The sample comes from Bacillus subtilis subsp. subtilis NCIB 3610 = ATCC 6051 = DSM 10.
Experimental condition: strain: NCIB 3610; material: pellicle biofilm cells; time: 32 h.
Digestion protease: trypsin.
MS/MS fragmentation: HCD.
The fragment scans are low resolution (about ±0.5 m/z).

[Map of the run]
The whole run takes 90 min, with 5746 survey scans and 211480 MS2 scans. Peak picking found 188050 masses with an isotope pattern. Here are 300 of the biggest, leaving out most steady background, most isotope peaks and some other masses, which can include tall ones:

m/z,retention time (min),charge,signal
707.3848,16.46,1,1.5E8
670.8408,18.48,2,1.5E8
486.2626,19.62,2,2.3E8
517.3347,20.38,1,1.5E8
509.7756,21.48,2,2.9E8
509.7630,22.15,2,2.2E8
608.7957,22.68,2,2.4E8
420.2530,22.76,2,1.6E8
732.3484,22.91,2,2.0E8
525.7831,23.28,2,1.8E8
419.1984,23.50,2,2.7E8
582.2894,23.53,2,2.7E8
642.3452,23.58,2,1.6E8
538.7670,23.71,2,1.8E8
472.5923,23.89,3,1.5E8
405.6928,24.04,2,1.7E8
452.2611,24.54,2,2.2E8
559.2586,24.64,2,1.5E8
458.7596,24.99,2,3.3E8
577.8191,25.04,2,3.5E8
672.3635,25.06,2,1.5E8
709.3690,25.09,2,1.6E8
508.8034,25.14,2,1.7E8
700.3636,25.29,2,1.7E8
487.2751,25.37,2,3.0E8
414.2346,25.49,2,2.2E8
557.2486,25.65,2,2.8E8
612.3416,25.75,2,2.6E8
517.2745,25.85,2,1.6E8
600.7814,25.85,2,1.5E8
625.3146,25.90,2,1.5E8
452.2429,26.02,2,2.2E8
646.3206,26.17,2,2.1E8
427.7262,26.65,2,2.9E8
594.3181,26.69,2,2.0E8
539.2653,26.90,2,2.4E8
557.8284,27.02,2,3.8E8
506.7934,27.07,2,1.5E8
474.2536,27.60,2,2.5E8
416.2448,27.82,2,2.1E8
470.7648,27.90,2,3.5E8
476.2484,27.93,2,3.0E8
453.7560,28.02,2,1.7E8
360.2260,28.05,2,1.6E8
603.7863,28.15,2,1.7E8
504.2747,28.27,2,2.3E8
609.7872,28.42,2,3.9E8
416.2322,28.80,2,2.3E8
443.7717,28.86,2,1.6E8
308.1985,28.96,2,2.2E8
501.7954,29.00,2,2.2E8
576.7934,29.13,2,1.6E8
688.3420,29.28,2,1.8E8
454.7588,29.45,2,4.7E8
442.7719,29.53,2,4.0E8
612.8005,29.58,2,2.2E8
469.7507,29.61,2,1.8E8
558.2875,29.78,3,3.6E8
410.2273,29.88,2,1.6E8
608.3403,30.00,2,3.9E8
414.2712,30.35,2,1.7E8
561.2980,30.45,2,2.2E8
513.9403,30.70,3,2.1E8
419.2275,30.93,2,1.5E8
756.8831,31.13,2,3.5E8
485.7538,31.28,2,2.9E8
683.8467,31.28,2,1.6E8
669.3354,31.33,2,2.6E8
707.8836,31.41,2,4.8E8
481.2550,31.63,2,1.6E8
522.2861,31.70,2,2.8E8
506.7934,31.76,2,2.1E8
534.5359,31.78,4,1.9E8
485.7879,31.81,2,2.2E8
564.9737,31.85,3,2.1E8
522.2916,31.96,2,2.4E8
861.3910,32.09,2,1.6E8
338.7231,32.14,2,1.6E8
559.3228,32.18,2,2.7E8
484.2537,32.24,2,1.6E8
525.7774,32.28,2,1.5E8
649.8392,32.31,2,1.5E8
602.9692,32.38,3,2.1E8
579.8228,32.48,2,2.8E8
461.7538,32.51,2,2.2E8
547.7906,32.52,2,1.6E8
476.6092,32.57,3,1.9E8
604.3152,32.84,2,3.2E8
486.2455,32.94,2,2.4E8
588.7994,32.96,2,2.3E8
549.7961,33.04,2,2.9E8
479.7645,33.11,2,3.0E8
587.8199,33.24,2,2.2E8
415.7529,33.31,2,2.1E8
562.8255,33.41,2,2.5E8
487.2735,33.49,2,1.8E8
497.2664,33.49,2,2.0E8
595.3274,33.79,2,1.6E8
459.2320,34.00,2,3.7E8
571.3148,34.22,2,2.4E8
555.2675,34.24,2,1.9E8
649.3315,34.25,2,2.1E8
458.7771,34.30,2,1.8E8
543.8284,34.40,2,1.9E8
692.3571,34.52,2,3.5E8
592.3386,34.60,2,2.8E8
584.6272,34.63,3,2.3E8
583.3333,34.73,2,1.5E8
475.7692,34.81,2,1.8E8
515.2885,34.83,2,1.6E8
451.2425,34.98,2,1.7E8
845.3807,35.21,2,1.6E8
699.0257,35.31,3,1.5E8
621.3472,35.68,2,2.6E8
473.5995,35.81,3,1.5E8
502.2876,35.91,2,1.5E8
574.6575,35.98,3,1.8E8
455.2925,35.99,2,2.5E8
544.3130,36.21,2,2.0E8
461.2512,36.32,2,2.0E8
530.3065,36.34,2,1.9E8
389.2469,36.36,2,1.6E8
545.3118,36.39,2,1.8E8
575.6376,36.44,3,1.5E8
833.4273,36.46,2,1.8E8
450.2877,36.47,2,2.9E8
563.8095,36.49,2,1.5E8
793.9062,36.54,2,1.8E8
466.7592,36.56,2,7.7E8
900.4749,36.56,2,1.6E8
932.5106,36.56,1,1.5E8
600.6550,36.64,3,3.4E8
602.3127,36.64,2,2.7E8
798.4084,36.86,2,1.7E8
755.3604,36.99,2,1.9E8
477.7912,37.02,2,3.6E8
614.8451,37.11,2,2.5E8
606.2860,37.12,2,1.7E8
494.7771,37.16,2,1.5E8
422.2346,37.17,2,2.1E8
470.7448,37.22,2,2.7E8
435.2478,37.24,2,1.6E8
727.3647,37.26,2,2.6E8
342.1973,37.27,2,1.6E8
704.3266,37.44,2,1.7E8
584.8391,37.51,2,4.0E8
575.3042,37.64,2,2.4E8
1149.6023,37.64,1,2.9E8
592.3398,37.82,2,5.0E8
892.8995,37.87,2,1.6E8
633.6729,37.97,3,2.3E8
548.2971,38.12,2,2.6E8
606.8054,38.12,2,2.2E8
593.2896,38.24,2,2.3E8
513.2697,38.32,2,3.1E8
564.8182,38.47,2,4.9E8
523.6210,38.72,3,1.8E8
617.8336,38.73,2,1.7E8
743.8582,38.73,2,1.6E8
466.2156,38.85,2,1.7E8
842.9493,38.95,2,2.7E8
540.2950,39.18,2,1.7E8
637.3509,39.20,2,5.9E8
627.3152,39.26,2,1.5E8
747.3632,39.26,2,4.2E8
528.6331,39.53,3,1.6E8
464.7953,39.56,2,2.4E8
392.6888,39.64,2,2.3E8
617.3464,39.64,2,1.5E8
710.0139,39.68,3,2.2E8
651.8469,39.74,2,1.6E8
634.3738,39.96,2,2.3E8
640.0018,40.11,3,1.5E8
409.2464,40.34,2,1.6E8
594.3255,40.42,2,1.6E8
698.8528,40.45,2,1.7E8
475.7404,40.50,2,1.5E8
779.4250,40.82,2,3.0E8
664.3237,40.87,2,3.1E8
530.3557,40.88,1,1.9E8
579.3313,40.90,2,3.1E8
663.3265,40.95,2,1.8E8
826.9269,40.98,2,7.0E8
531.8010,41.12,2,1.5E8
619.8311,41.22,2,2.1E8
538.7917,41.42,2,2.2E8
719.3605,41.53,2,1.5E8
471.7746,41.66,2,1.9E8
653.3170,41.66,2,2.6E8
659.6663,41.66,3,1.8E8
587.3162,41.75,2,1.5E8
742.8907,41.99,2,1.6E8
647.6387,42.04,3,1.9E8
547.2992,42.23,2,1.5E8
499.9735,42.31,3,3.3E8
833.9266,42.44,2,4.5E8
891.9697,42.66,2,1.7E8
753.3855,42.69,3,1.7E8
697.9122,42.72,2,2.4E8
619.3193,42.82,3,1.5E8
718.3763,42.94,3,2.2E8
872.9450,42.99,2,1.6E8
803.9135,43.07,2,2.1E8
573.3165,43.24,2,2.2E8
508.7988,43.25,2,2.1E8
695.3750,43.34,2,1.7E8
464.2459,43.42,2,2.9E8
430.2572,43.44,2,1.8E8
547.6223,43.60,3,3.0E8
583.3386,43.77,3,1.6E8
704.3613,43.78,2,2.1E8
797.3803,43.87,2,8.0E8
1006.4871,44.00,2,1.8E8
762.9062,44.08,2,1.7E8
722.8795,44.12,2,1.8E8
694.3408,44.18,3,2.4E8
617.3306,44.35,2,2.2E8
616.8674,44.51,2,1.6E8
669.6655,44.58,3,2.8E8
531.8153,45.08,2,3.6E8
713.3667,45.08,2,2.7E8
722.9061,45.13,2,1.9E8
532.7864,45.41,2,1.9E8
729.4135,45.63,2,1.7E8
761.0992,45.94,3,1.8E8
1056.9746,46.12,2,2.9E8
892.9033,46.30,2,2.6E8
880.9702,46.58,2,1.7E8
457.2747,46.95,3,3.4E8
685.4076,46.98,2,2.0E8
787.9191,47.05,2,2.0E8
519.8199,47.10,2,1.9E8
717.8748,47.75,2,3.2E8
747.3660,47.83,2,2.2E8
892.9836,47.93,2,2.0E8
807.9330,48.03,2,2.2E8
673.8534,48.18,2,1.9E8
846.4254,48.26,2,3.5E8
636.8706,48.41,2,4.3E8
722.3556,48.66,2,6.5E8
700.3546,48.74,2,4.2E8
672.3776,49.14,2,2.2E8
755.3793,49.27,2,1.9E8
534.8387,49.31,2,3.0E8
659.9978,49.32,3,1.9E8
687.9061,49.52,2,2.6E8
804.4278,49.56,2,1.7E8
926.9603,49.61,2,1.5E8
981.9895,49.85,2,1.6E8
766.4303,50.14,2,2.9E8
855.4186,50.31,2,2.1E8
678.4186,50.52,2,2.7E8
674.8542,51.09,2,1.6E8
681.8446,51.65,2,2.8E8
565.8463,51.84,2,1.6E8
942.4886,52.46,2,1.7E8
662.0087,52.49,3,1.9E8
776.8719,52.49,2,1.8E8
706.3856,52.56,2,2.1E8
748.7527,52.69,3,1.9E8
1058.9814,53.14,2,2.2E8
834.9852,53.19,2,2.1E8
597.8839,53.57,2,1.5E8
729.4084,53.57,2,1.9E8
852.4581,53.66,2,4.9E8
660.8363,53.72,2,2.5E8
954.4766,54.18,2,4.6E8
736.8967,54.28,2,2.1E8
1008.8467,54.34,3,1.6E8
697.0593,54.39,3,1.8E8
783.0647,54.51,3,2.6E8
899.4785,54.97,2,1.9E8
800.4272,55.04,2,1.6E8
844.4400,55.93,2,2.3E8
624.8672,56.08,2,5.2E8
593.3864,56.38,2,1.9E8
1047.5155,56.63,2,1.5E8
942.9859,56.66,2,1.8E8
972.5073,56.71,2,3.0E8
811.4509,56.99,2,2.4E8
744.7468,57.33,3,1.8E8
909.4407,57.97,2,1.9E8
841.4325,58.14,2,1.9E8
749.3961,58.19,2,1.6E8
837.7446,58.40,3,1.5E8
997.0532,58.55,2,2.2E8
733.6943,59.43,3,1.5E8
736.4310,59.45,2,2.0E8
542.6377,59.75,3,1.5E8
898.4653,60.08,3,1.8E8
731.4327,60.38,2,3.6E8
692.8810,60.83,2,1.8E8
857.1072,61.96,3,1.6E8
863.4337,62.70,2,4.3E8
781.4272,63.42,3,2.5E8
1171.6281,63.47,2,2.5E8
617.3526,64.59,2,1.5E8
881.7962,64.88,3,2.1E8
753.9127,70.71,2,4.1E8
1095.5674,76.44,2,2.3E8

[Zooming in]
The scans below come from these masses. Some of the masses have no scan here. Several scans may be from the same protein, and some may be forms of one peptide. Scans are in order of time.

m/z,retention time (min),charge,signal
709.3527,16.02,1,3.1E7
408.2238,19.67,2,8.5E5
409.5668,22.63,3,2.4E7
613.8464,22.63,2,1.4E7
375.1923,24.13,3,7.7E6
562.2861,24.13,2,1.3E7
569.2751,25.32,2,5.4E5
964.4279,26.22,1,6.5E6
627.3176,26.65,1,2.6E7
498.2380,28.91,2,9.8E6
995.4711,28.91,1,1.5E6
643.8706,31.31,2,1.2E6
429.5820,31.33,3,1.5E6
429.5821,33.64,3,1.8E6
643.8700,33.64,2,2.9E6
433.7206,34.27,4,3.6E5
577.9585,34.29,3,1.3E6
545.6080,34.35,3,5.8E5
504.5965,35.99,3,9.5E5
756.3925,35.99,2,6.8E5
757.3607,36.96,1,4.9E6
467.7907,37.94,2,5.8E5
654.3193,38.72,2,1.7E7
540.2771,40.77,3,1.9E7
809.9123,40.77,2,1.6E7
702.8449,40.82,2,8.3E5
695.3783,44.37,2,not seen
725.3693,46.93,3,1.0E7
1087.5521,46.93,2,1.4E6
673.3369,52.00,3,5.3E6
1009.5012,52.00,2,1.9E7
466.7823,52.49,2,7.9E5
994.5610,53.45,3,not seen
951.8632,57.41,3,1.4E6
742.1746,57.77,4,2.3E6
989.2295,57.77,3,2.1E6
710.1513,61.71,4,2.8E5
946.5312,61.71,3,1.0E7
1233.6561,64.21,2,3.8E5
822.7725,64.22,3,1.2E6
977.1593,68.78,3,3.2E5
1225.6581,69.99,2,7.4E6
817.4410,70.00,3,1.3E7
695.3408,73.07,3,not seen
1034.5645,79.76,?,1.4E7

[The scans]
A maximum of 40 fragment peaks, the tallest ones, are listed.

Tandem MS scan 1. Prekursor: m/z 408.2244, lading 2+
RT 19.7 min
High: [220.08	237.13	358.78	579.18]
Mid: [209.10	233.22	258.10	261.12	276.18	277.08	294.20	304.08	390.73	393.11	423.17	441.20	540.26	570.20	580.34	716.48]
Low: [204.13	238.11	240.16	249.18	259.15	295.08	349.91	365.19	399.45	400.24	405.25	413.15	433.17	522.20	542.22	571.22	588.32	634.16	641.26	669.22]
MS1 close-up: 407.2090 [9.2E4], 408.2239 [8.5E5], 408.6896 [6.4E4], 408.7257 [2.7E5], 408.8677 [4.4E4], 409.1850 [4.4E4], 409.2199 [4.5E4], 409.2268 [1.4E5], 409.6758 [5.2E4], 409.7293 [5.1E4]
Interpreted peaks: [(423.17, "y3"), (579.18, "y5"), (716.48, "y6"), (358.78, "y6++"), (237.13, "b2"), (294.20, "b3"), (393.11, "b4"), (540.26, "b5"), (669.22, "b6"), (258.10, "y2-H2O"), (405.25, "y3-H2O"), (220.08, "b2-NH3"), (209.10, "a2"), (276.18, "y2 or b3-H2O"), (580.34, "y5 isotope")]
Interpretation: VHGVFEK
Certainty: secure, 99%
From: Demethylmenaquinone methyltransferase (menG, P31113)

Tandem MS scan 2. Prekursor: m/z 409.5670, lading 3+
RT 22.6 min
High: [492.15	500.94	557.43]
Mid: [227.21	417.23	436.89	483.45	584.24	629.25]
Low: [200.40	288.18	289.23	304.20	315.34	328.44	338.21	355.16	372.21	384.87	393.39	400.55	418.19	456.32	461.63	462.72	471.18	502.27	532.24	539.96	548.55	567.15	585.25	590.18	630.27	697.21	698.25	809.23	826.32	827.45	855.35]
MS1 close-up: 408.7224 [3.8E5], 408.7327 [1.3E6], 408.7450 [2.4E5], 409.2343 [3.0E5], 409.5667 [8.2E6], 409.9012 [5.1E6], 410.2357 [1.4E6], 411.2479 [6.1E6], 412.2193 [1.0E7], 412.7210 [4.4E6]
Interpreted peaks: [(417.23, "y3"), (629.25, "y5"), (315.34, "y5++"), (436.89, "y7++"), (500.94, "y8++"), (557.43, "y9++"), (227.21, "b2"), (855.35, "y7-NH3"), (492.15, "y8-H2O++ or y8-NH3++"), (418.19, "y3 isotope"), (630.27, "y5 isotope")]
Interpretation: LIQSRPDIER
Certainty: secure, 99%
From: Glycine betaine/carnitine/choline transport ATP-binding protein OpuCA (opuCA, O34992)

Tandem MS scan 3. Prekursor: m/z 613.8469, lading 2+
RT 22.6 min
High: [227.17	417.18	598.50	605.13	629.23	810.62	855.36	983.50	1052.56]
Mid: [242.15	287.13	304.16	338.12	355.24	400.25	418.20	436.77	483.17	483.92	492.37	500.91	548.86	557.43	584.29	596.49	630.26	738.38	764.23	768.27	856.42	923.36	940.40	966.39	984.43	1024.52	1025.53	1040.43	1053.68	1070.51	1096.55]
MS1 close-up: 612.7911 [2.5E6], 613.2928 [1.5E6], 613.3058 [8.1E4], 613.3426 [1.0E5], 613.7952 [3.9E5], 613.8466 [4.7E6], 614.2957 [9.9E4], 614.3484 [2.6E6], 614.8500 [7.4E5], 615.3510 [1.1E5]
Same neutral mass as scan 2, at another charge and at about the same time. Recurring here: that scan's b2, y3, y5, y7++, y8++ and y9++.
Interpreted peaks: [(304.16, "y2"), (417.18, "y3"), (629.23, "y5"), (436.77, "y7++"), (500.91, "y8++"), (557.43, "y9++"), (227.17, "b2"), (355.24, "b3"), (598.50, "b5"), (810.62, "b7"), (923.36, "b8"), (1052.56, "b9"), (287.13, "y2-NH3"), (400.25, "y3-NH3"), (768.27, "y6-NH3"), (855.36, "y7-NH3"), (983.50, "y8-NH3"), (1096.55, "y9-NH3"), (338.12, "b3-NH3"), (1024.52, "a9"), (605.13, "precursor-H2O++"), (418.20, "y3 isotope"), (630.26, "y5 isotope"), (856.42, "y7-NH3 isotope"), (984.43, "y8-NH3 isotope"), (1053.68, "b9 isotope")]
Interpretation: LIQSRPDIER
Certainty: secure, 99%
From: Glycine betaine/carnitine/choline transport ATP-binding protein OpuCA (opuCA, O34992)

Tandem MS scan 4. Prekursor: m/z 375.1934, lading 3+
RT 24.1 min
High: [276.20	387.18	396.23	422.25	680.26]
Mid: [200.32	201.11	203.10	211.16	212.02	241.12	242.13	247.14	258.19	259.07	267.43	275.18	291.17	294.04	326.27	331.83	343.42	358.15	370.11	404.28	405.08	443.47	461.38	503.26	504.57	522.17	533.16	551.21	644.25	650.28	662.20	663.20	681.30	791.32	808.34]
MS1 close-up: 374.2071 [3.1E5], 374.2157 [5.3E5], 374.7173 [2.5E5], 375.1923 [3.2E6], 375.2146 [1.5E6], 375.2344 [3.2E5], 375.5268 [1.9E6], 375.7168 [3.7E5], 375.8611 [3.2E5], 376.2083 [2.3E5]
Interpreted peaks: [(275.18, "y2"), (422.25, "y3"), (551.21, "y4"), (276.20, "y4++"), (680.26, "y5"), (808.34, "y6"), (461.38, "y7++"), (203.10, "b2"), (533.16, "y4-H2O"), (791.32, "y6-NH3"), (681.30, "y5 isotope")]
Interpretation: DSLQEEFKK
Certainty: secure, 99%
From: Glycine betaine/carnitine/choline transport ATP-binding protein OpuCA (opuCA, O34992) (or a close relative)

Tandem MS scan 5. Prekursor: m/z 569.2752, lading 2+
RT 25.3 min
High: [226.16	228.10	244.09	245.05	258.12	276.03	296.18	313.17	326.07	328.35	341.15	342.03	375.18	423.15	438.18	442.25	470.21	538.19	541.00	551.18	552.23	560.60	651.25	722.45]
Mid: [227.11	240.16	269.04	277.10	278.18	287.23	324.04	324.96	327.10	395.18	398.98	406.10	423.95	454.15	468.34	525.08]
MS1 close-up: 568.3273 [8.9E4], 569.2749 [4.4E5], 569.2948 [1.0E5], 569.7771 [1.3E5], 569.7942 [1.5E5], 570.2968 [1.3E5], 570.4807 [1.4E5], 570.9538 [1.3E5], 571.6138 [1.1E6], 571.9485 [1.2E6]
Interpreted peaks: [(276.03, "y2"), (375.18, "y3"), (538.19, "y4"), (651.25, "y5"), (326.07, "y5++"), (722.45, "y6"), (287.23, "b3"), (269.04, "b3-H2O"), (398.98, "b4-NH3"), (560.60, "precursor-H2O++")]
Interpretation: DGNEAIYVEK
Certainty: secure, 99%
From: HTH-type transcriptional regulator KipR (kipR, P42968)

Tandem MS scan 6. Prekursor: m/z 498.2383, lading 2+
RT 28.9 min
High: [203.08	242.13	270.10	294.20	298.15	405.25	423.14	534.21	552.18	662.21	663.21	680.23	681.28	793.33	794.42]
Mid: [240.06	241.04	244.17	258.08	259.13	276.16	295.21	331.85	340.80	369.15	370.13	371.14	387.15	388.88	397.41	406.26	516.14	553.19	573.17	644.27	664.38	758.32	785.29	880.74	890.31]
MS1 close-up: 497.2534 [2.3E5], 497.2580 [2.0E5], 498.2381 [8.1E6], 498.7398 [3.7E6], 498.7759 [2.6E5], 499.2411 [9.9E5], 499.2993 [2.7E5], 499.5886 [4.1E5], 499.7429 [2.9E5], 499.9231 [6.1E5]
Relative to scan 4, this peptide measures about 128.10 Da lighter. Recurring here: that scan's b2. Shifted by that mass, divided by the ion's charge: scan 4's y3 to 294.20 (y2 here), y4 to 423.14 (y3 here), y5 to 552.18 (y4 here), y6 to 680.23 (y5 here), y7++ to 397.41 (y6++ here).
Interpreted peaks: [(294.20, "y2"), (423.14, "y3"), (552.18, "y4"), (680.23, "y5"), (340.80, "y5++"), (793.33, "y6"), (397.41, "y6++"), (203.08, "b2"), (573.17, "b5"), (276.16, "y2-H2O"), (663.21, "y5-NH3"), (298.15, "b3-H2O"), (553.19, "y4 isotope"), (664.38, "y5-NH3 isotope"), (681.28, "y5 isotope"), (794.42, "y6 isotope")]
Interpretation: DSLQEEFK
Certainty: secure, 99%
From: Glycine betaine/carnitine/choline transport ATP-binding protein OpuCA (opuCA, O34992) (or a close relative)

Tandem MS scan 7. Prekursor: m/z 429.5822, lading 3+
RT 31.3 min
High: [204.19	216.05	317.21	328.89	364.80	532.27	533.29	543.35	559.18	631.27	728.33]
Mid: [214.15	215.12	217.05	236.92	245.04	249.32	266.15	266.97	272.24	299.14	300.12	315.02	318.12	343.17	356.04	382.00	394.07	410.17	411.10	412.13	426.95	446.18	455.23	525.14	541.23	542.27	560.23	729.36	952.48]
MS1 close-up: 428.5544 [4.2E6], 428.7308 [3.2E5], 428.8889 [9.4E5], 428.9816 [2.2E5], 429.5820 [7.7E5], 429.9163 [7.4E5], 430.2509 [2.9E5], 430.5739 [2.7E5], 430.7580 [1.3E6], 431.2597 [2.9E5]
Interpreted peaks: [(446.18, "y4"), (559.18, "y5"), (394.07, "y7++"), (299.14, "b3"), (728.33, "b7"), (364.80, "b7++"), (541.23, "y5-H2O"), (542.27, "y5-NH3"), (328.89, "y6-H2O++"), (412.13, "b8-H2O++"), (560.23, "y5 isotope"), (729.36, "b7 isotope")]
Interpretation: KAVNSIDLDIAK
Certainty: probable, 90%
From: Glycine betaine/carnitine/choline transport ATP-binding protein OpuCA (opuCA, O34992)

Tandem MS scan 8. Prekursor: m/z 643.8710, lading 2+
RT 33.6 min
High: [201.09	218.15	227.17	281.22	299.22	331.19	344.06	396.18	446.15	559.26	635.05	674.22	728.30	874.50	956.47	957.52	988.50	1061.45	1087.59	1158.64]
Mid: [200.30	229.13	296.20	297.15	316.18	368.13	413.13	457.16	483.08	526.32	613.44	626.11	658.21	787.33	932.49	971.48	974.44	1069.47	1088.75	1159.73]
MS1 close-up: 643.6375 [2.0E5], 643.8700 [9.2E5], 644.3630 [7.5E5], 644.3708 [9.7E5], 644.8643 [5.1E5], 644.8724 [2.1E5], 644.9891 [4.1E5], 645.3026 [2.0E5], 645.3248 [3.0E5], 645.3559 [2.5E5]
The same neutral mass as scan 7, at another charge, but 2 min later. Recurring here: scan 7's b3, b7, y4 and y5.
Interpreted peaks: [(218.15, "y2"), (331.19, "y3"), (446.15, "y4"), (559.26, "y5"), (674.22, "y6"), (787.33, "y7"), (874.50, "y8"), (988.50, "y9"), (1087.59, "y10"), (1158.64, "y11"), (299.22, "b3"), (413.13, "b4"), (613.44, "b6"), (728.30, "b7"), (956.47, "b9"), (1069.47, "b10"), (201.09, "y2-NH3"), (971.48, "y9-NH3"), (281.22, "b3-H2O"), (396.18, "b4-NH3"), (635.05, "precursor-H2O++"), (957.52, "b9 isotope"), (1088.75, "y10 isotope"), (1159.73, "y11 isotope")]
Interpretation: KAVNSIDLDIAK
Certainty: secure, 99%
From: Glycine betaine/carnitine/choline transport ATP-binding protein OpuCA (opuCA, O34992)

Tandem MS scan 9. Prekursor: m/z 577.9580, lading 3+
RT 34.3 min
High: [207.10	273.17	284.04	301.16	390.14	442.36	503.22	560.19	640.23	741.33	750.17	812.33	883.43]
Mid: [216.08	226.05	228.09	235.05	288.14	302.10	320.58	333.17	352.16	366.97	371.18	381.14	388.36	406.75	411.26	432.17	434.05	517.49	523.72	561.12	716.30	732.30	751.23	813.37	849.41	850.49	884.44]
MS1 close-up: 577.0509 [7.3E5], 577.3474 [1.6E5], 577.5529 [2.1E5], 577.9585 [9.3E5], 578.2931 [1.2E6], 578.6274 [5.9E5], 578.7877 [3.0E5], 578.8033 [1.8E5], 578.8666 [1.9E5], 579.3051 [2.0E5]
Interpreted peaks: [(333.17, "y2"), (390.14, "y3"), (503.22, "y4"), (640.23, "y5"), (320.58, "y5++"), (741.33, "y6"), (812.33, "y7"), (406.75, "y7++"), (883.43, "y8"), (442.36, "y8++"), (716.30, "y14++"), (301.16, "b2"), (750.17, "b7"), (849.41, "b8"), (732.30, "b7-H2O"), (273.17, "a2"), (751.23, "b7 isotope"), (813.37, "y7 isotope"), (850.49, "b8 isotope"), (884.44, "y8 isotope")]
Interpretation: YHSFTGGVAATHIGWK
Certainty: secure, 99%
From: Demethylmenaquinone methyltransferase (menG, P31113)

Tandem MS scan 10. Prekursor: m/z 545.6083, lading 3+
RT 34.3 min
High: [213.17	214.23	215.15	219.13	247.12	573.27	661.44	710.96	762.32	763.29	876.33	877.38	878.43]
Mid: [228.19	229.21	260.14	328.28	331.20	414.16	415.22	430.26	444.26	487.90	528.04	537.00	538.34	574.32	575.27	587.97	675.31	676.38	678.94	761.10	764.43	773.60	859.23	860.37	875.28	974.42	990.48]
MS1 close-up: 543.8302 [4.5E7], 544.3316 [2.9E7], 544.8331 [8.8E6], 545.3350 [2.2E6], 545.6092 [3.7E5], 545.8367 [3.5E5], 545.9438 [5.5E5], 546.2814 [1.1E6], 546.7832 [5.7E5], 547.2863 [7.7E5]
Interpreted peaks: [(260.14, "y2"), (331.20, "y3"), (974.42, "y8"), (487.90, "y8++"), (538.34, "y9++"), (587.97, "y10++"), (710.96, "y12++"), (215.15, "b2"), (661.44, "b6 or y11++")]
Interpretation: TIVFVTHDM[Oxidation]DEAIK
Certainty: secure, 99%
From: Glycine betaine/carnitine/choline transport ATP-binding protein OpuCA (opuCA, O34992) (or a close relative)

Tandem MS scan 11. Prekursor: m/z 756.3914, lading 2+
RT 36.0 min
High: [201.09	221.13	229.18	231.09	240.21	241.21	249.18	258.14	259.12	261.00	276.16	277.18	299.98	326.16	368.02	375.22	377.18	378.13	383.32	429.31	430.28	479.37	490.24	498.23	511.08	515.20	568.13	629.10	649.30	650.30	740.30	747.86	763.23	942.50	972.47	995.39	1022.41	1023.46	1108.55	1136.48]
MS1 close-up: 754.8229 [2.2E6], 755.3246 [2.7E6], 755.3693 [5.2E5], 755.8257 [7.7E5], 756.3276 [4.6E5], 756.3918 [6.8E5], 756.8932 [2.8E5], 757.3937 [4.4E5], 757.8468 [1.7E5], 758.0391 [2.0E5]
Interpreted peaks: [(276.16, "y2"), (377.18, "y3"), (490.24, "y4"), (249.18, "b2"), (378.13, "b3"), (649.30, "b5"), (430.28, "b7++"), (1022.41, "b8"), (258.14, "y2-H2O"), (231.09, "b2-H2O"), (221.13, "a2"), (568.13, "y9++ or b9++")]
Interpretation: FTEDRLPYLTEK
Certainty: secure, 99%
From: HTH-type transcriptional regulator KipR (kipR, P42968)

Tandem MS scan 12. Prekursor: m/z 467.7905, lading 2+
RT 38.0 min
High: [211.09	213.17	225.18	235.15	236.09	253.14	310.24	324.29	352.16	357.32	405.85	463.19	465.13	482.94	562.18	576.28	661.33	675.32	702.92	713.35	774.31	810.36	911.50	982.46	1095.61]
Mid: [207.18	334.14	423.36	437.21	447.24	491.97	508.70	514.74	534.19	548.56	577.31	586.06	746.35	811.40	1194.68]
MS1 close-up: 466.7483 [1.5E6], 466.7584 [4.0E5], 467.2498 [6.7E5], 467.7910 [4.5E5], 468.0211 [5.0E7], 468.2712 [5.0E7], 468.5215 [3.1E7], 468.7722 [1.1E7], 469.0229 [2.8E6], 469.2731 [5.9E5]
Interpreted peaks: [(357.32, "y3"), (213.17, "b2"), (465.13, "b4"), (675.32, "b6"), (447.24, "b4-H2O"), (437.21, "a4")]
Interpretation: VIHDLPLK
Certainty: uncertain, 45%
Other candidates: other [uncertain, 55%]
From: UPF0758 protein YsxA (ysxA, Q02170), if the peptide is right

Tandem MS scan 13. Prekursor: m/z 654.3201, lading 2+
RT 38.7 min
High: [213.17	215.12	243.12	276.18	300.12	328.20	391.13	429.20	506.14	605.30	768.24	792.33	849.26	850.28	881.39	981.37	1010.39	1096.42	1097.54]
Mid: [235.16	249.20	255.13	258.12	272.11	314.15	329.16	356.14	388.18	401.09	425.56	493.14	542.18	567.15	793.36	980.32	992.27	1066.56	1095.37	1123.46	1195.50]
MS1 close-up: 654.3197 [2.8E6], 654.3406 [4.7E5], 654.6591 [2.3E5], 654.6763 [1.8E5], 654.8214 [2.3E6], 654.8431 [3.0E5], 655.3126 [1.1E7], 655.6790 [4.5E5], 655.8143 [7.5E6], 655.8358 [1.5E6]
Interpreted peaks: [(792.33, "y6"), (849.26, "y7"), (425.56, "y7++"), (980.32, "y8"), (1095.37, "y9"), (213.17, "b2"), (328.20, "b3"), (272.11, "y2-H2O"), (300.12, "a3")]
Interpretation: LVDMGPEYLDR
Certainty: probable, 90%
From: Glycine betaine/carnitine/choline transport ATP-binding protein OpuCA (opuCA, O34992)

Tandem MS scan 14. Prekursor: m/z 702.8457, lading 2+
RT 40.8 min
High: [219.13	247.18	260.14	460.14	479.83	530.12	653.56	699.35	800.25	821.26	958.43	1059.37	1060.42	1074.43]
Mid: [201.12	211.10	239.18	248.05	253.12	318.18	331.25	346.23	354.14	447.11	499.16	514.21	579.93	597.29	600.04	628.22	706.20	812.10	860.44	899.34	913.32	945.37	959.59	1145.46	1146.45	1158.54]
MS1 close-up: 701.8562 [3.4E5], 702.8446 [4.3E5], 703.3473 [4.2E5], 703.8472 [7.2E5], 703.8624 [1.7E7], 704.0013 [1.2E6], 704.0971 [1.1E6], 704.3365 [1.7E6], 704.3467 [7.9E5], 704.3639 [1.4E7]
Interpreted peaks: [(260.14, "y2"), (331.25, "y3"), (460.14, "y4"), (706.20, "y6"), (821.26, "y7"), (958.43, "y8"), (479.83, "y8++"), (1059.37, "y9"), (530.12, "y9++"), (1158.54, "y10"), (579.93, "y10++"), (653.56, "y11++"), (247.18, "b2"), (346.23, "b3"), (447.11, "b4"), (699.35, "b6"), (945.37, "b8"), (1074.43, "b9"), (1145.46, "b10"), (219.13, "a2"), (318.18, "a3"), (959.59, "y8 isotope"), (1060.42, "y9 isotope"), (1146.45, "b10 isotope")]
Interpretation: VFVTHDMDEAIK
Certainty: secure, 99%
From: Glycine betaine/carnitine/choline transport ATP-binding protein OpuCA (opuCA, O34992) (or a close relative)

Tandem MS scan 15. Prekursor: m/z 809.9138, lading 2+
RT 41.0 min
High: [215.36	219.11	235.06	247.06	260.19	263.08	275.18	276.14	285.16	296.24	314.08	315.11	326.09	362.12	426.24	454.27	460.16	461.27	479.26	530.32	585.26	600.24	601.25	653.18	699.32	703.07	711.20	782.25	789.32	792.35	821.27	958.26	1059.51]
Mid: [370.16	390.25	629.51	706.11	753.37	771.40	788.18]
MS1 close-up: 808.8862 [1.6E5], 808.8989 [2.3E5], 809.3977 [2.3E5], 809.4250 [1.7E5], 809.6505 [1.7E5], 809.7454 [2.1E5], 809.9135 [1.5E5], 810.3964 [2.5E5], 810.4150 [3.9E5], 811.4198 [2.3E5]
Relative to scan 10, the neutral mass is about 15.99 Da lighter. The peaks in common include that scan's b2 and y2. Moved by the same mass, divided by the ion's charge: that scan's y8 to 958.26, y9++ to 530.32, y12++ to 703.07.
Interpreted peaks: [(260.19, "y2"), (460.16, "y4"), (706.11, "y6"), (821.27, "y7"), (958.26, "y8"), (1059.51, "y9"), (530.32, "y9++"), (703.07, "y12++"), (215.36, "b2"), (314.08, "b3"), (461.27, "b4"), (296.24, "b3-H2O")]
Interpretation: TIVFVTHDMDEAIK
Certainty: secure, 99%
From: Glycine betaine/carnitine/choline transport ATP-binding protein OpuCA (opuCA, O34992) (or a close relative)

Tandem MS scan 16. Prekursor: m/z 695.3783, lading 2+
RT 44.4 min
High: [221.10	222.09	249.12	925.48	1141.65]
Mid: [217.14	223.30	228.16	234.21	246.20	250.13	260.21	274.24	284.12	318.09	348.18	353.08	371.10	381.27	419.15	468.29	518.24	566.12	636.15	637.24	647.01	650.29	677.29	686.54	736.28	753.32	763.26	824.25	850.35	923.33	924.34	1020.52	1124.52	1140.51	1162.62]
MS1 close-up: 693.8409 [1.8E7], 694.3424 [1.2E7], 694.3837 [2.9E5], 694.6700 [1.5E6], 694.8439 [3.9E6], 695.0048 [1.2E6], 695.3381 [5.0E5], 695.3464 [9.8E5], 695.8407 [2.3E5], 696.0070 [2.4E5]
Interpreted peaks: [(246.20, "y2"), (650.29, "y6"), (763.26, "y7"), (850.35, "y8"), (1020.52, "y10"), (1162.62, "y12"), (353.08, "b4-NH3"), (228.16, "b2 or y2-H2O"), (686.54, "precursor-H2O++")]
Interpretation: QVAAGISIAGFEAR
Certainty: probable, 90%
From: HTH-type transcriptional regulator KipR (kipR, P42968)

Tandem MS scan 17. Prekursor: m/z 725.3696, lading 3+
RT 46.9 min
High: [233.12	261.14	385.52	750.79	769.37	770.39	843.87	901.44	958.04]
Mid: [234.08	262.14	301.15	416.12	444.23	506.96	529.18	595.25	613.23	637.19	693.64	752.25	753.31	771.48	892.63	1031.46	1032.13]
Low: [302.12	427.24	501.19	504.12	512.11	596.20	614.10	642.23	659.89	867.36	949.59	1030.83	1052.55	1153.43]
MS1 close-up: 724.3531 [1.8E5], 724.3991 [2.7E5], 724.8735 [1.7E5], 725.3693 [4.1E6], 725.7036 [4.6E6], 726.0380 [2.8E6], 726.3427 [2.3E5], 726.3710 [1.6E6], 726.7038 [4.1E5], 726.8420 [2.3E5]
Interpreted peaks: [(444.23, "y3"), (769.37, "y6"), (385.52, "y6++"), (506.96, "y8++"), (693.64, "y11++"), (750.79, "y12++"), (843.87, "y14++"), (1031.46, "y17++"), (261.14, "b2"), (427.24, "y3-NH3"), (867.36, "y7-NH3"), (529.18, "b5-NH3"), (233.12, "a2"), (595.25, "y15-H2O+++ or y15-NH3+++"), (637.19, "y10++ or b11-H2O++"), (752.25, "b13++ or y6-NH3"), (770.39, "y6 isotope")]
Interpretation: IFIDGENIMEQDPVELRR
Certainty: secure, 99%
From: Glycine betaine/carnitine/choline transport ATP-binding protein OpuCA (opuCA, O34992)

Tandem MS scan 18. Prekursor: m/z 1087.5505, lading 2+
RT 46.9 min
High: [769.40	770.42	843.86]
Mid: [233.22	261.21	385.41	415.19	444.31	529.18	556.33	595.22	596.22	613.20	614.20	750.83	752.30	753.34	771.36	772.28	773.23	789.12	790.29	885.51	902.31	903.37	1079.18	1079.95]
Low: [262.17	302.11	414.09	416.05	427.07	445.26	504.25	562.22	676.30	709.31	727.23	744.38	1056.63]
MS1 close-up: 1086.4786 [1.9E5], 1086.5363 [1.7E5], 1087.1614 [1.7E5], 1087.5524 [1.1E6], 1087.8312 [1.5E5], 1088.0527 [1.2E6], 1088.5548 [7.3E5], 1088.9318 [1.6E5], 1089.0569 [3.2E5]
The same neutral mass as scan 17, in a different charge state and at about the same time. Recurring here: that scan's b2, y3, y6, y12++ and y14++.
Interpreted peaks: [(444.31, "y3"), (769.40, "y6"), (750.83, "y12++"), (843.86, "y14++"), (261.21, "b2"), (789.12, "b7"), (902.31, "b8"), (427.07, "y3-NH3"), (556.33, "y4-NH3"), (752.30, "y6-NH3"), (529.18, "b5-NH3"), (885.51, "b8-NH3"), (233.22, "a2"), (445.26, "y3 isotope"), (770.42, "y6 isotope"), (790.29, "b7 isotope")]
Interpretation: IFIDGENIMEQDPVELRR
Certainty: probable, 90%
From: Glycine betaine/carnitine/choline transport ATP-binding protein OpuCA (opuCA, O34992)

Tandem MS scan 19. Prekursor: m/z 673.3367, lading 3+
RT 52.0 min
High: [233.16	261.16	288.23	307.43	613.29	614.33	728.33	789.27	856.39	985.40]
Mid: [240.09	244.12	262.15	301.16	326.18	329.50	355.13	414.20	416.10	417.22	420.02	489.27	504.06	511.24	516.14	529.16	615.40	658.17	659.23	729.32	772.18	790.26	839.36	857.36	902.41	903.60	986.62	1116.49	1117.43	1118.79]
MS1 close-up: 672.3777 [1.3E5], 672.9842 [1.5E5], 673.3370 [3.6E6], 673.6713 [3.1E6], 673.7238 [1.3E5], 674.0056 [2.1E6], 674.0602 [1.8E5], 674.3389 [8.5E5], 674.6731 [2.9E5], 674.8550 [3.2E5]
Relative to scan 18, the neutral mass is about 156.10 Da lighter. Recurring here: scan 18's b2, b7 and b8. Moved by the same mass: that scan's y3 to 288.23 (y2 here), y6 to 613.29 (y5 here).
Interpreted peaks: [(288.23, "y2"), (417.22, "y3"), (516.14, "y4"), (613.29, "y5"), (307.43, "y5++"), (728.33, "y6"), (856.39, "y7"), (985.40, "y8"), (1116.49, "y9"), (261.16, "b2"), (489.27, "b4"), (789.27, "b7"), (902.41, "b8"), (839.36, "y7-NH3"), (244.12, "b2-NH3"), (233.16, "a2"), (614.33, "y5 isotope"), (729.32, "y6 isotope"), (790.26, "b7 isotope"), (857.36, "y7 isotope"), (1117.43, "y9 isotope")]
Interpretation: IFIDGENIMEQDPVELR
Certainty: secure, 99%
From: Glycine betaine/carnitine/choline transport ATP-binding protein OpuCA (opuCA, O34992)

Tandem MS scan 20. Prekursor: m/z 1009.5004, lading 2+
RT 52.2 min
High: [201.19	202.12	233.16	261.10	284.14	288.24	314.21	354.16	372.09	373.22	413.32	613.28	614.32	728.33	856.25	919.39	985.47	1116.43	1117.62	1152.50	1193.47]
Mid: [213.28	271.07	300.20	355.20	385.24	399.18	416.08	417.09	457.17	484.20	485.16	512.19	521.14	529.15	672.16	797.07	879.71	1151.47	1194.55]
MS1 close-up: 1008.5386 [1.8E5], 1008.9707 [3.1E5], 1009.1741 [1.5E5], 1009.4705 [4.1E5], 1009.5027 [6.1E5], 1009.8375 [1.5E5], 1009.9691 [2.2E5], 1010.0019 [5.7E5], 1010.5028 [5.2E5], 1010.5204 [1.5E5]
The same neutral mass as scan 19, in a different charge state and at about the same time. Shared peaks include scan 19's b2, y2, y3, y5, y6, y7, y8 and y9.
Interpreted peaks: [(288.24, "y2"), (417.09, "y3"), (613.28, "y5"), (728.33, "y6"), (856.25, "y7"), (985.47, "y8"), (1116.43, "y9"), (261.10, "b2"), (271.07, "y2-NH3"), (399.18, "y3-H2O"), (484.20, "y8-H2O++"), (233.16, "a2"), (614.32, "y5 isotope"), (1117.62, "y9 isotope")]
Interpretation: IFIDGENIMEQDPVELR
Certainty: secure, 99%
From: Glycine betaine/carnitine/choline transport ATP-binding protein OpuCA (opuCA, O34992)

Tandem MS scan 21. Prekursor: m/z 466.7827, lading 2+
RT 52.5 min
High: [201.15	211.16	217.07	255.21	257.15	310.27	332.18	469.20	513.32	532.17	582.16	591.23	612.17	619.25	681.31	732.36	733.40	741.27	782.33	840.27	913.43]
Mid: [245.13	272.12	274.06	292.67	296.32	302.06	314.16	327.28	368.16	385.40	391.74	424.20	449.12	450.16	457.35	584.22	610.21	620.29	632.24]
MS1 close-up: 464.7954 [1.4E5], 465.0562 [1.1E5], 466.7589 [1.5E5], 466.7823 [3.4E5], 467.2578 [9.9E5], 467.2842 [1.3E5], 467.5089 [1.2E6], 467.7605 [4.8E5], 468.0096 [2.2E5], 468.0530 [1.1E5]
Interpreted peaks: [(272.12, "y2"), (385.40, "y3"), (532.17, "y4"), (619.25, "y5"), (310.27, "y5++"), (732.36, "y6"), (201.15, "b2"), (314.16, "b3"), (368.16, "y3-NH3"), (296.32, "b3-H2O"), (620.29, "y5 isotope"), (733.40, "y6 isotope")]
Interpretation: SILSFLPR
Certainty: secure, 98%
From: HTH-type transcriptional regulator KipR (kipR, P42968)

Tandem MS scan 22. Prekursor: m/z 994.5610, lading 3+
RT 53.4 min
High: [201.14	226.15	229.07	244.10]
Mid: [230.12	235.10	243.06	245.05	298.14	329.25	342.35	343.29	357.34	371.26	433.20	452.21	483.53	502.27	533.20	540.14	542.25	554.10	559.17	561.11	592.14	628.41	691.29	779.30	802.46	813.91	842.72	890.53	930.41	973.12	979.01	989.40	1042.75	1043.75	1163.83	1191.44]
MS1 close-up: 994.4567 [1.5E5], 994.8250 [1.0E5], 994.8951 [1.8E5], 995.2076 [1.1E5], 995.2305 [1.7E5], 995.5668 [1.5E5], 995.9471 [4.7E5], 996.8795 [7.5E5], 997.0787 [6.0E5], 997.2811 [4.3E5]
Interpreted peaks: [(244.10, "y2"), (343.29, "y3"), (229.07, "y4++"), (561.11, "b5"), (802.46, "b7"), (930.41, "b8"), (979.01, "b17++"), (1042.75, "b18++"), (1163.83, "b20++"), (813.91, "b21+++"), (226.15, "y2-H2O")]
Interpretation: KIGYVIQQIGLFPHM[Oxidation]TIQQNISLVPK
Certainty: probable, 90%
From: Glycine betaine/carnitine/choline transport ATP-binding protein OpuCA (opuCA, O34992) (or a close relative)

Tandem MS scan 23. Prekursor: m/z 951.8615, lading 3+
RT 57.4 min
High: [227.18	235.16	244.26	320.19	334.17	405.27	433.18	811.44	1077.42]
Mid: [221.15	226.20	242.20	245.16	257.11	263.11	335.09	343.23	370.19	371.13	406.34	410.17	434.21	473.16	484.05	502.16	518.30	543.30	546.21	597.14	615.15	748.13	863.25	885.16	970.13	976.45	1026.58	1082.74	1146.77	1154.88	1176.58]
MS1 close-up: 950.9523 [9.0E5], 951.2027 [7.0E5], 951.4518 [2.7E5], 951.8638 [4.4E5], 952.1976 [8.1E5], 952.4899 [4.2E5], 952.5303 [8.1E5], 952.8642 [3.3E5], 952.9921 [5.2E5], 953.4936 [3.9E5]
Against scan 22, the neutral mass is about 128.10 Da lighter. The peaks in common include that scan's y2 and y3. Moved by the same mass: scan 22's b5 to 433.18 (b4 here).
Interpreted peaks: [(244.26, "y2"), (343.23, "y3"), (543.30, "y5"), (1026.58, "y9"), (811.44, "y14++"), (885.16, "y15++"), (1154.88, "y20++"), (334.17, "b3"), (433.18, "b4"), (546.21, "b5"), (226.20, "y2-H2O"), (227.18, "y2-NH3"), (405.27, "a4"), (518.30, "a5"), (434.21, "b4 isotope")]
Interpretation: IGYVIQQIGLFPHM[Oxidation]TIQQNISLVPK
Certainty: probable, 90%
From: Glycine betaine/carnitine/choline transport ATP-binding protein OpuCA (opuCA, O34992) (or a close relative)

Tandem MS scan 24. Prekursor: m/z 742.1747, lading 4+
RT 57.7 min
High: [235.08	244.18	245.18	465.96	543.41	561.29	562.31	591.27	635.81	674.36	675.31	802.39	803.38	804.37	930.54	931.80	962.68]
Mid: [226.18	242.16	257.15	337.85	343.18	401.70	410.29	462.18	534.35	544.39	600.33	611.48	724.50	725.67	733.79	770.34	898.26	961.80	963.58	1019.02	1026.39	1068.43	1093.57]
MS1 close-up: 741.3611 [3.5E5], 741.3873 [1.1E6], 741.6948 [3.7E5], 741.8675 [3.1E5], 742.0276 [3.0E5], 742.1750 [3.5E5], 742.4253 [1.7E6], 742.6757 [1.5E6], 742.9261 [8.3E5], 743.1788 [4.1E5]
Against scan 22, this peptide measures about 15.99 Da lighter. Recurring here: that scan's b5, b7, b8, y2 and y3.
Interpreted peaks: [(244.18, "y2"), (343.18, "y3"), (543.41, "y5"), (770.34, "y7"), (803.38, "y14++"), (1019.02, "y18++"), (242.16, "b2"), (462.18, "b4"), (561.29, "b5"), (674.36, "b6"), (337.85, "b6++"), (802.39, "b7"), (401.70, "b7++"), (930.54, "b8"), (465.96, "b8++"), (226.18, "y2-H2O"), (544.39, "y5 isotope"), (562.31, "b5 isotope")]
Interpretation: KIGYVIQQIGLFPHMTIQQNISLVPK
Certainty: secure, 99%
From: Glycine betaine/carnitine/choline transport ATP-binding protein OpuCA (opuCA, O34992) (or a close relative)

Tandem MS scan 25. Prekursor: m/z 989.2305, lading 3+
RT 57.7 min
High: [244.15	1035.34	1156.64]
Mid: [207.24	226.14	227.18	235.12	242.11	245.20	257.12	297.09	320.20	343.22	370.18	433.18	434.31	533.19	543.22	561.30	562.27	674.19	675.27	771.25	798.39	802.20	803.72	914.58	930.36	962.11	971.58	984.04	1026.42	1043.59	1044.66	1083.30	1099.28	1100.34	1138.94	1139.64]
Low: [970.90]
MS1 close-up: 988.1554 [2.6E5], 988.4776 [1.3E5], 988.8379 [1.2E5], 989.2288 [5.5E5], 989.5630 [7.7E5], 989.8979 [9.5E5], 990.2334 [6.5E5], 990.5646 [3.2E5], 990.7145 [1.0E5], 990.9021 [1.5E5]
The same neutral mass as scan 24, at another charge and at about the same time. The peaks in common include that scan's b2, b5, b6, b8, y2, y3 and y14++.
Interpreted peaks: [(244.15, "y2"), (343.22, "y3"), (1139.64, "y10"), (803.72, "y14++"), (242.11, "b2"), (561.30, "b5"), (674.19, "b6"), (930.36, "b8"), (1043.59, "b9"), (226.14, "y2-H2O"), (434.31, "a4"), (533.19, "a5")]
Interpretation: KIGYVIQQIGLFPHMTIQQNISLVPK
Certainty: secure, 99%
From: Glycine betaine/carnitine/choline transport ATP-binding protein OpuCA (opuCA, O34992) (or a close relative)

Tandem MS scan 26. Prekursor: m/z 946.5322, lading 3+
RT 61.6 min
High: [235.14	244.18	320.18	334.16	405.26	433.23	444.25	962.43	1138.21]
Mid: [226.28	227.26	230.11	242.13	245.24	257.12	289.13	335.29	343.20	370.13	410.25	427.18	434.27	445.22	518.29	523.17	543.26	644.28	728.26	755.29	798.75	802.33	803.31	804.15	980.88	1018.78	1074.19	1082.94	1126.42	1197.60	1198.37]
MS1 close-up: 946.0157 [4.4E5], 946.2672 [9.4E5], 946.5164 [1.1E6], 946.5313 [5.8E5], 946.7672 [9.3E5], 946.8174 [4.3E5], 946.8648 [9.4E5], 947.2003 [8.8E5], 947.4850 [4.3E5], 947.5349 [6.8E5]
Relative to scan 23, this peptide measures about 15.99 Da lighter. Shared peaks include that scan's b3, b4, y2, y3 and y5. Moved by the same mass, divided by the ion's charge: scan 23's y14++ to 803.31.
Interpreted peaks: [(244.18, "y2"), (343.20, "y3"), (543.26, "y5"), (755.29, "y13++"), (803.31, "y14++"), (962.43, "y17++"), (1018.78, "y18++"), (334.16, "b3"), (433.23, "b4"), (802.33, "b7"), (405.26, "a4"), (518.29, "a5"), (434.27, "b4 isotope")]
Interpretation: IGYVIQQIGLFPHMTIQQNISLVPK
Certainty: probable, 90%
From: Glycine betaine/carnitine/choline transport ATP-binding protein OpuCA (opuCA, O34992) (or a close relative)

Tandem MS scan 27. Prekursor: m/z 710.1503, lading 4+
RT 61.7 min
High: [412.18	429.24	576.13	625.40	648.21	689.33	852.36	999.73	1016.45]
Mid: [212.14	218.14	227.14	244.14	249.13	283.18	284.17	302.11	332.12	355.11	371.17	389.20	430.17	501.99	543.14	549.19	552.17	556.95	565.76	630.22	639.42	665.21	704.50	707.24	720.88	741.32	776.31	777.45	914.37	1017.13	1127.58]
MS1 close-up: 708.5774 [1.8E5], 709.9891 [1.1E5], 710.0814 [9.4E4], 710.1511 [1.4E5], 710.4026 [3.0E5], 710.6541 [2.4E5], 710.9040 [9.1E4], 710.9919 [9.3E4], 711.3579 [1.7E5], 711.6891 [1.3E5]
Interpreted peaks: [(244.14, "y2"), (227.14, "y2-NH3"), (639.42, "y6-NH3")]
Interpretation: IGYVIQQIGLFPHMTIQQNISLVPK
Certainty: uncertain, 60%
Other candidates: other [uncertain, 40%]
From: Glycine betaine/carnitine/choline transport ATP-binding protein OpuCA (opuCA, O34992) (or a close relative), if the peptide is right

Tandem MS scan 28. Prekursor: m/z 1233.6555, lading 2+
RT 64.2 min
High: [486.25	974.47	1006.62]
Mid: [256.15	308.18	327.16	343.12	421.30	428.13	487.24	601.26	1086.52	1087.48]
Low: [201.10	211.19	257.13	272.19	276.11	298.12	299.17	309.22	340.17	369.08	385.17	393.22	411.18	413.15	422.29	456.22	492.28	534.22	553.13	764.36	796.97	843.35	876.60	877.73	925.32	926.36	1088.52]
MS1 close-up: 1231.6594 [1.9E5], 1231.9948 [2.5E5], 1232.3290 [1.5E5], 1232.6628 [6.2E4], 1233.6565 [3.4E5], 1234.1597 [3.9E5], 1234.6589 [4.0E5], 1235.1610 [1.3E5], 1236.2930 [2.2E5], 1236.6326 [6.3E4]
Interpreted peaks: [(276.11, "y2"), (486.25, "y4"), (601.26, "y5"), (1086.52, "y10"), (256.15, "b3"), (327.16, "b4"), (456.22, "b5"), (553.13, "b6"), (876.60, "b9"), (428.13, "a5"), (487.24, "y4 isotope"), (1087.48, "y10 isotope")]
Interpretation: ALAAEPPLILM[Oxidation]DEPFGALDPITR
Certainty: probable, 90%
From: Glycine betaine/carnitine/choline transport ATP-binding protein OpuCA (opuCA, O34992) (or a close relative)

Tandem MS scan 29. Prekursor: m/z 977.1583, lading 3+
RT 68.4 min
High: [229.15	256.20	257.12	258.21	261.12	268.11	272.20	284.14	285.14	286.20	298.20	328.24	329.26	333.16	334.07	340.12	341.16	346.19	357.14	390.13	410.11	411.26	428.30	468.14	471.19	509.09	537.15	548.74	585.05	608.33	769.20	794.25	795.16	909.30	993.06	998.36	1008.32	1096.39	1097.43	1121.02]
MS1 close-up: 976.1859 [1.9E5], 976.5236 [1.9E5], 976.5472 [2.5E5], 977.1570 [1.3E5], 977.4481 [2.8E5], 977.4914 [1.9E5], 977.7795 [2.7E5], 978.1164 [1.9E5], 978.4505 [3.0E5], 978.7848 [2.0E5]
Interpreted peaks: -
Interpretation: unknown

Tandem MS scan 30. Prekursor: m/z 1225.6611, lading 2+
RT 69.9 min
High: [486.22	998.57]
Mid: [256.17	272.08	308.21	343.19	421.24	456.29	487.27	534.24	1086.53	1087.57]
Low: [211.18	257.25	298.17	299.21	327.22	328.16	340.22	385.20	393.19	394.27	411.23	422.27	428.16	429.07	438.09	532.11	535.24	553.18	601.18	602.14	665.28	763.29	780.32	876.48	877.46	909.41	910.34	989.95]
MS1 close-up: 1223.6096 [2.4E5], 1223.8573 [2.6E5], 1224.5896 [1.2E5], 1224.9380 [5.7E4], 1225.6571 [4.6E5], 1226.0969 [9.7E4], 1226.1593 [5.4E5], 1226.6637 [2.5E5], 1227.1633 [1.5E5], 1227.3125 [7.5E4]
Relative to scan 28, this peptide measures about 15.99 Da lighter. The peaks in common include scan 28's b3, b4, b5, b6, b9, y4, y5 and y10.
Interpreted peaks: [(486.22, "y4"), (601.18, "y5"), (1086.53, "y10"), (256.17, "b3"), (327.22, "b4"), (456.29, "b5"), (553.18, "b6"), (763.29, "b8"), (876.48, "b9"), (438.09, "b5-H2O"), (299.21, "a4"), (428.16, "a5"), (487.27, "y4 isotope"), (877.46, "b9 isotope")]
Interpretation: ALAAEPPLILMDEPFGALDPITR
Certainty: probable, 90%
From: Glycine betaine/carnitine/choline transport ATP-binding protein OpuCA (opuCA, O34992) (or a close relative)

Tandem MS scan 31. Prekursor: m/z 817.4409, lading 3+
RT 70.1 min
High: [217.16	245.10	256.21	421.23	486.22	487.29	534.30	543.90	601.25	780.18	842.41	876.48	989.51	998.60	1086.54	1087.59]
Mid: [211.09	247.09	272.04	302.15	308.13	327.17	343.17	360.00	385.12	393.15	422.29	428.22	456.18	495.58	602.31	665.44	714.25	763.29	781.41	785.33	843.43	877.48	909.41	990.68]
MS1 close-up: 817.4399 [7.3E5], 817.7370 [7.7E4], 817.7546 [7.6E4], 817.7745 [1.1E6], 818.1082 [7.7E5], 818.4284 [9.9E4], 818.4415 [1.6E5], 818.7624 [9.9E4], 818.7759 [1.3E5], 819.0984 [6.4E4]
The same neutral mass as scan 30, at another charge and at about the same time. Shared peaks include that scan's b3, b4, b5, b8, b9, y4, y5 and y10.
Interpreted peaks: [(486.22, "y4"), (601.25, "y5"), (714.25, "y6"), (785.33, "y7"), (393.15, "y7++"), (842.41, "y8"), (1086.54, "y10"), (543.90, "y10++"), (256.21, "b3"), (327.17, "b4"), (456.18, "b5"), (763.29, "b8"), (876.48, "b9"), (428.22, "a5"), (989.51, "y9 or b10"), (487.29, "y4 isotope"), (843.43, "y8 isotope"), (877.48, "b9 isotope")]
Interpretation: ALAAEPPLILMDEPFGALDPITR
Certainty: secure, 99%
From: Glycine betaine/carnitine/choline transport ATP-binding protein OpuCA (opuCA, O34992) (or a close relative)

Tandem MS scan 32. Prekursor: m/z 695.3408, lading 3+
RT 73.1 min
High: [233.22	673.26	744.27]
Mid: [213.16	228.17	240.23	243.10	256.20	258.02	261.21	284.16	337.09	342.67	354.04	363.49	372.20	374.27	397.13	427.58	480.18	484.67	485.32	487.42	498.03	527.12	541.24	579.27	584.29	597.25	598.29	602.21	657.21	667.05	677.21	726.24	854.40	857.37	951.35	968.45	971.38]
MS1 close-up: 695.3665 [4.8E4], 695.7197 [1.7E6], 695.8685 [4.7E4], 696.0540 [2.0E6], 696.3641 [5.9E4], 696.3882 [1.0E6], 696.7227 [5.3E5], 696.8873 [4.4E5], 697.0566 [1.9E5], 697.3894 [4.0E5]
Interpreted peaks: [(579.27, "y5"), (968.45, "y8"), (484.67, "y8++"), (541.24, "y9++"), (213.16, "b4++"), (854.40, "b15++"), (951.35, "y8-NH3"), (397.13, "a4")]
Interpretation: TSVHRM[Oxidation]VSSLEEMGFLSR via the M+2 peak
Certainty: outside chance, 15%
Other candidates: TSVHRMVSSLEEM[Oxidation]GFLSR via the M+2 peak [outside chance, 10%]; other [favoured, 75%]
From: HTH-type transcriptional regulator KipR (kipR, P42968), if the peptide is right

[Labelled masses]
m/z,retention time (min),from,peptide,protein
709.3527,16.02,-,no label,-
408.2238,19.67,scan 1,VHGVFEK,menG
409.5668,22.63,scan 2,LIQSRPDIER,opuCA
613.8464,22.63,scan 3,LIQSRPDIER,opuCA
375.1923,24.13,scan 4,DSLQEEFKK,opuCA (or a close relative)
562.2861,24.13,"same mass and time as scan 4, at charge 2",DSLQEEFKK,opuCA (or a close relative)
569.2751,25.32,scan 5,DGNEAIYVEK,kipR
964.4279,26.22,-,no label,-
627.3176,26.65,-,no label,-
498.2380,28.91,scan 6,DSLQEEFK,opuCA (or a close relative)
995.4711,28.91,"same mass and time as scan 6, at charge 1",DSLQEEFK,opuCA (or a close relative)
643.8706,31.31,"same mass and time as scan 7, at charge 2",KAVNSIDLDIAK,opuCA
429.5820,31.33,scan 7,KAVNSIDLDIAK,opuCA
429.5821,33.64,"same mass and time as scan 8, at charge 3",KAVNSIDLDIAK,opuCA
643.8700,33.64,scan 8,KAVNSIDLDIAK,opuCA
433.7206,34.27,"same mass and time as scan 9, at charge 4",YHSFTGGVAATHIGWK,menG
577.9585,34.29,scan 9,YHSFTGGVAATHIGWK,menG
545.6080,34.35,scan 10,TIVFVTHDM[Oxidation]DEAIK,opuCA (or a close relative)
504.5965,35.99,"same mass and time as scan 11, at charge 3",FTEDRLPYLTEK,kipR
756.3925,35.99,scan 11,FTEDRLPYLTEK,kipR
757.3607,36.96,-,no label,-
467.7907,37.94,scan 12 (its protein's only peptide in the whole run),VIHDLPLK (only a guess),"ysxA, if the peptide is right (rests on one peptide)"
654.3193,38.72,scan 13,LVDMGPEYLDR,opuCA
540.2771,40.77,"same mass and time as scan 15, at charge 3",TIVFVTHDMDEAIK,opuCA (or a close relative)
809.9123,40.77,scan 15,TIVFVTHDMDEAIK,opuCA (or a close relative)
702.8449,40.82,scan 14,VFVTHDMDEAIK,opuCA (or a close relative)
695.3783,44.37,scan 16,QVAAGISIAGFEAR,kipR
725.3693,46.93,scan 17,IFIDGENIMEQDPVELRR,opuCA
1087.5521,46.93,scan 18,IFIDGENIMEQDPVELRR,opuCA
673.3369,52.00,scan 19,IFIDGENIMEQDPVELR,opuCA
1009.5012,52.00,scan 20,IFIDGENIMEQDPVELR,opuCA
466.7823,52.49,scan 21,SILSFLPR,kipR
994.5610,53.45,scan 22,KIGYVIQQIGLFPHM[Oxidation]TIQQNISLVPK,opuCA (or a close relative)
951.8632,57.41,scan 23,IGYVIQQIGLFPHM[Oxidation]TIQQNISLVPK,opuCA (or a close relative)
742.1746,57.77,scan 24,KIGYVIQQIGLFPHMTIQQNISLVPK,opuCA (or a close relative)
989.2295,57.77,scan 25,KIGYVIQQIGLFPHMTIQQNISLVPK,opuCA (or a close relative)
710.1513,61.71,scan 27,IGYVIQQIGLFPHMTIQQNISLVPK (uncertain),"opuCA (or a close relative), if the peptide is right"
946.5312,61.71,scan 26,IGYVIQQIGLFPHMTIQQNISLVPK,opuCA (or a close relative)
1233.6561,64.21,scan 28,ALAAEPPLILM[Oxidation]DEPFGALDPITR,opuCA (or a close relative)
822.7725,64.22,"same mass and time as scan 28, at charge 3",ALAAEPPLILM[Oxidation]DEPFGALDPITR,opuCA (or a close relative)
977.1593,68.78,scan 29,no label,-
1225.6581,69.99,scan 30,ALAAEPPLILMDEPFGALDPITR,opuCA (or a close relative)
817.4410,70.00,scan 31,ALAAEPPLILMDEPFGALDPITR,opuCA (or a close relative)
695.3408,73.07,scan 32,TSVHRM[Oxidation]VSSLEEMGFLSR via the M+2 peak (only a guess),"kipR, if the peptide is right"
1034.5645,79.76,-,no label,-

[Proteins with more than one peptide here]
- Scans 1 and 9: 2 peptides of Demethylmenaquinone methyltransferase (menG, P31113). These scans cover residues 9-15 and 218-233 of its 233 residues.
- Scans 2, 3, 4, 6, 7, 8, 10, 13, 14, 15, 17, 18, 19, 20, 22, 23, 24, 25, 26, 28, 30 and 31: 12 peptides of Glycine betaine/carnitine/choline transport ATP-binding protein OpuCA (opuCA, O34992). These scans cover residues 16-27, 59-102, 121-131, 149-180, 188-201 and 241-250 of its 380 residues. 7 of the peptides could also come from a close relative. Scan 27 may belong here too.
- Scans 5, 11, 16 and 21: 4 peptides of HTH-type transcriptional regulator KipR (kipR, P42968). These scans cover residues 105-114, 141-148 and 210-235 of its 250 residues. Scan 32 may belong here too.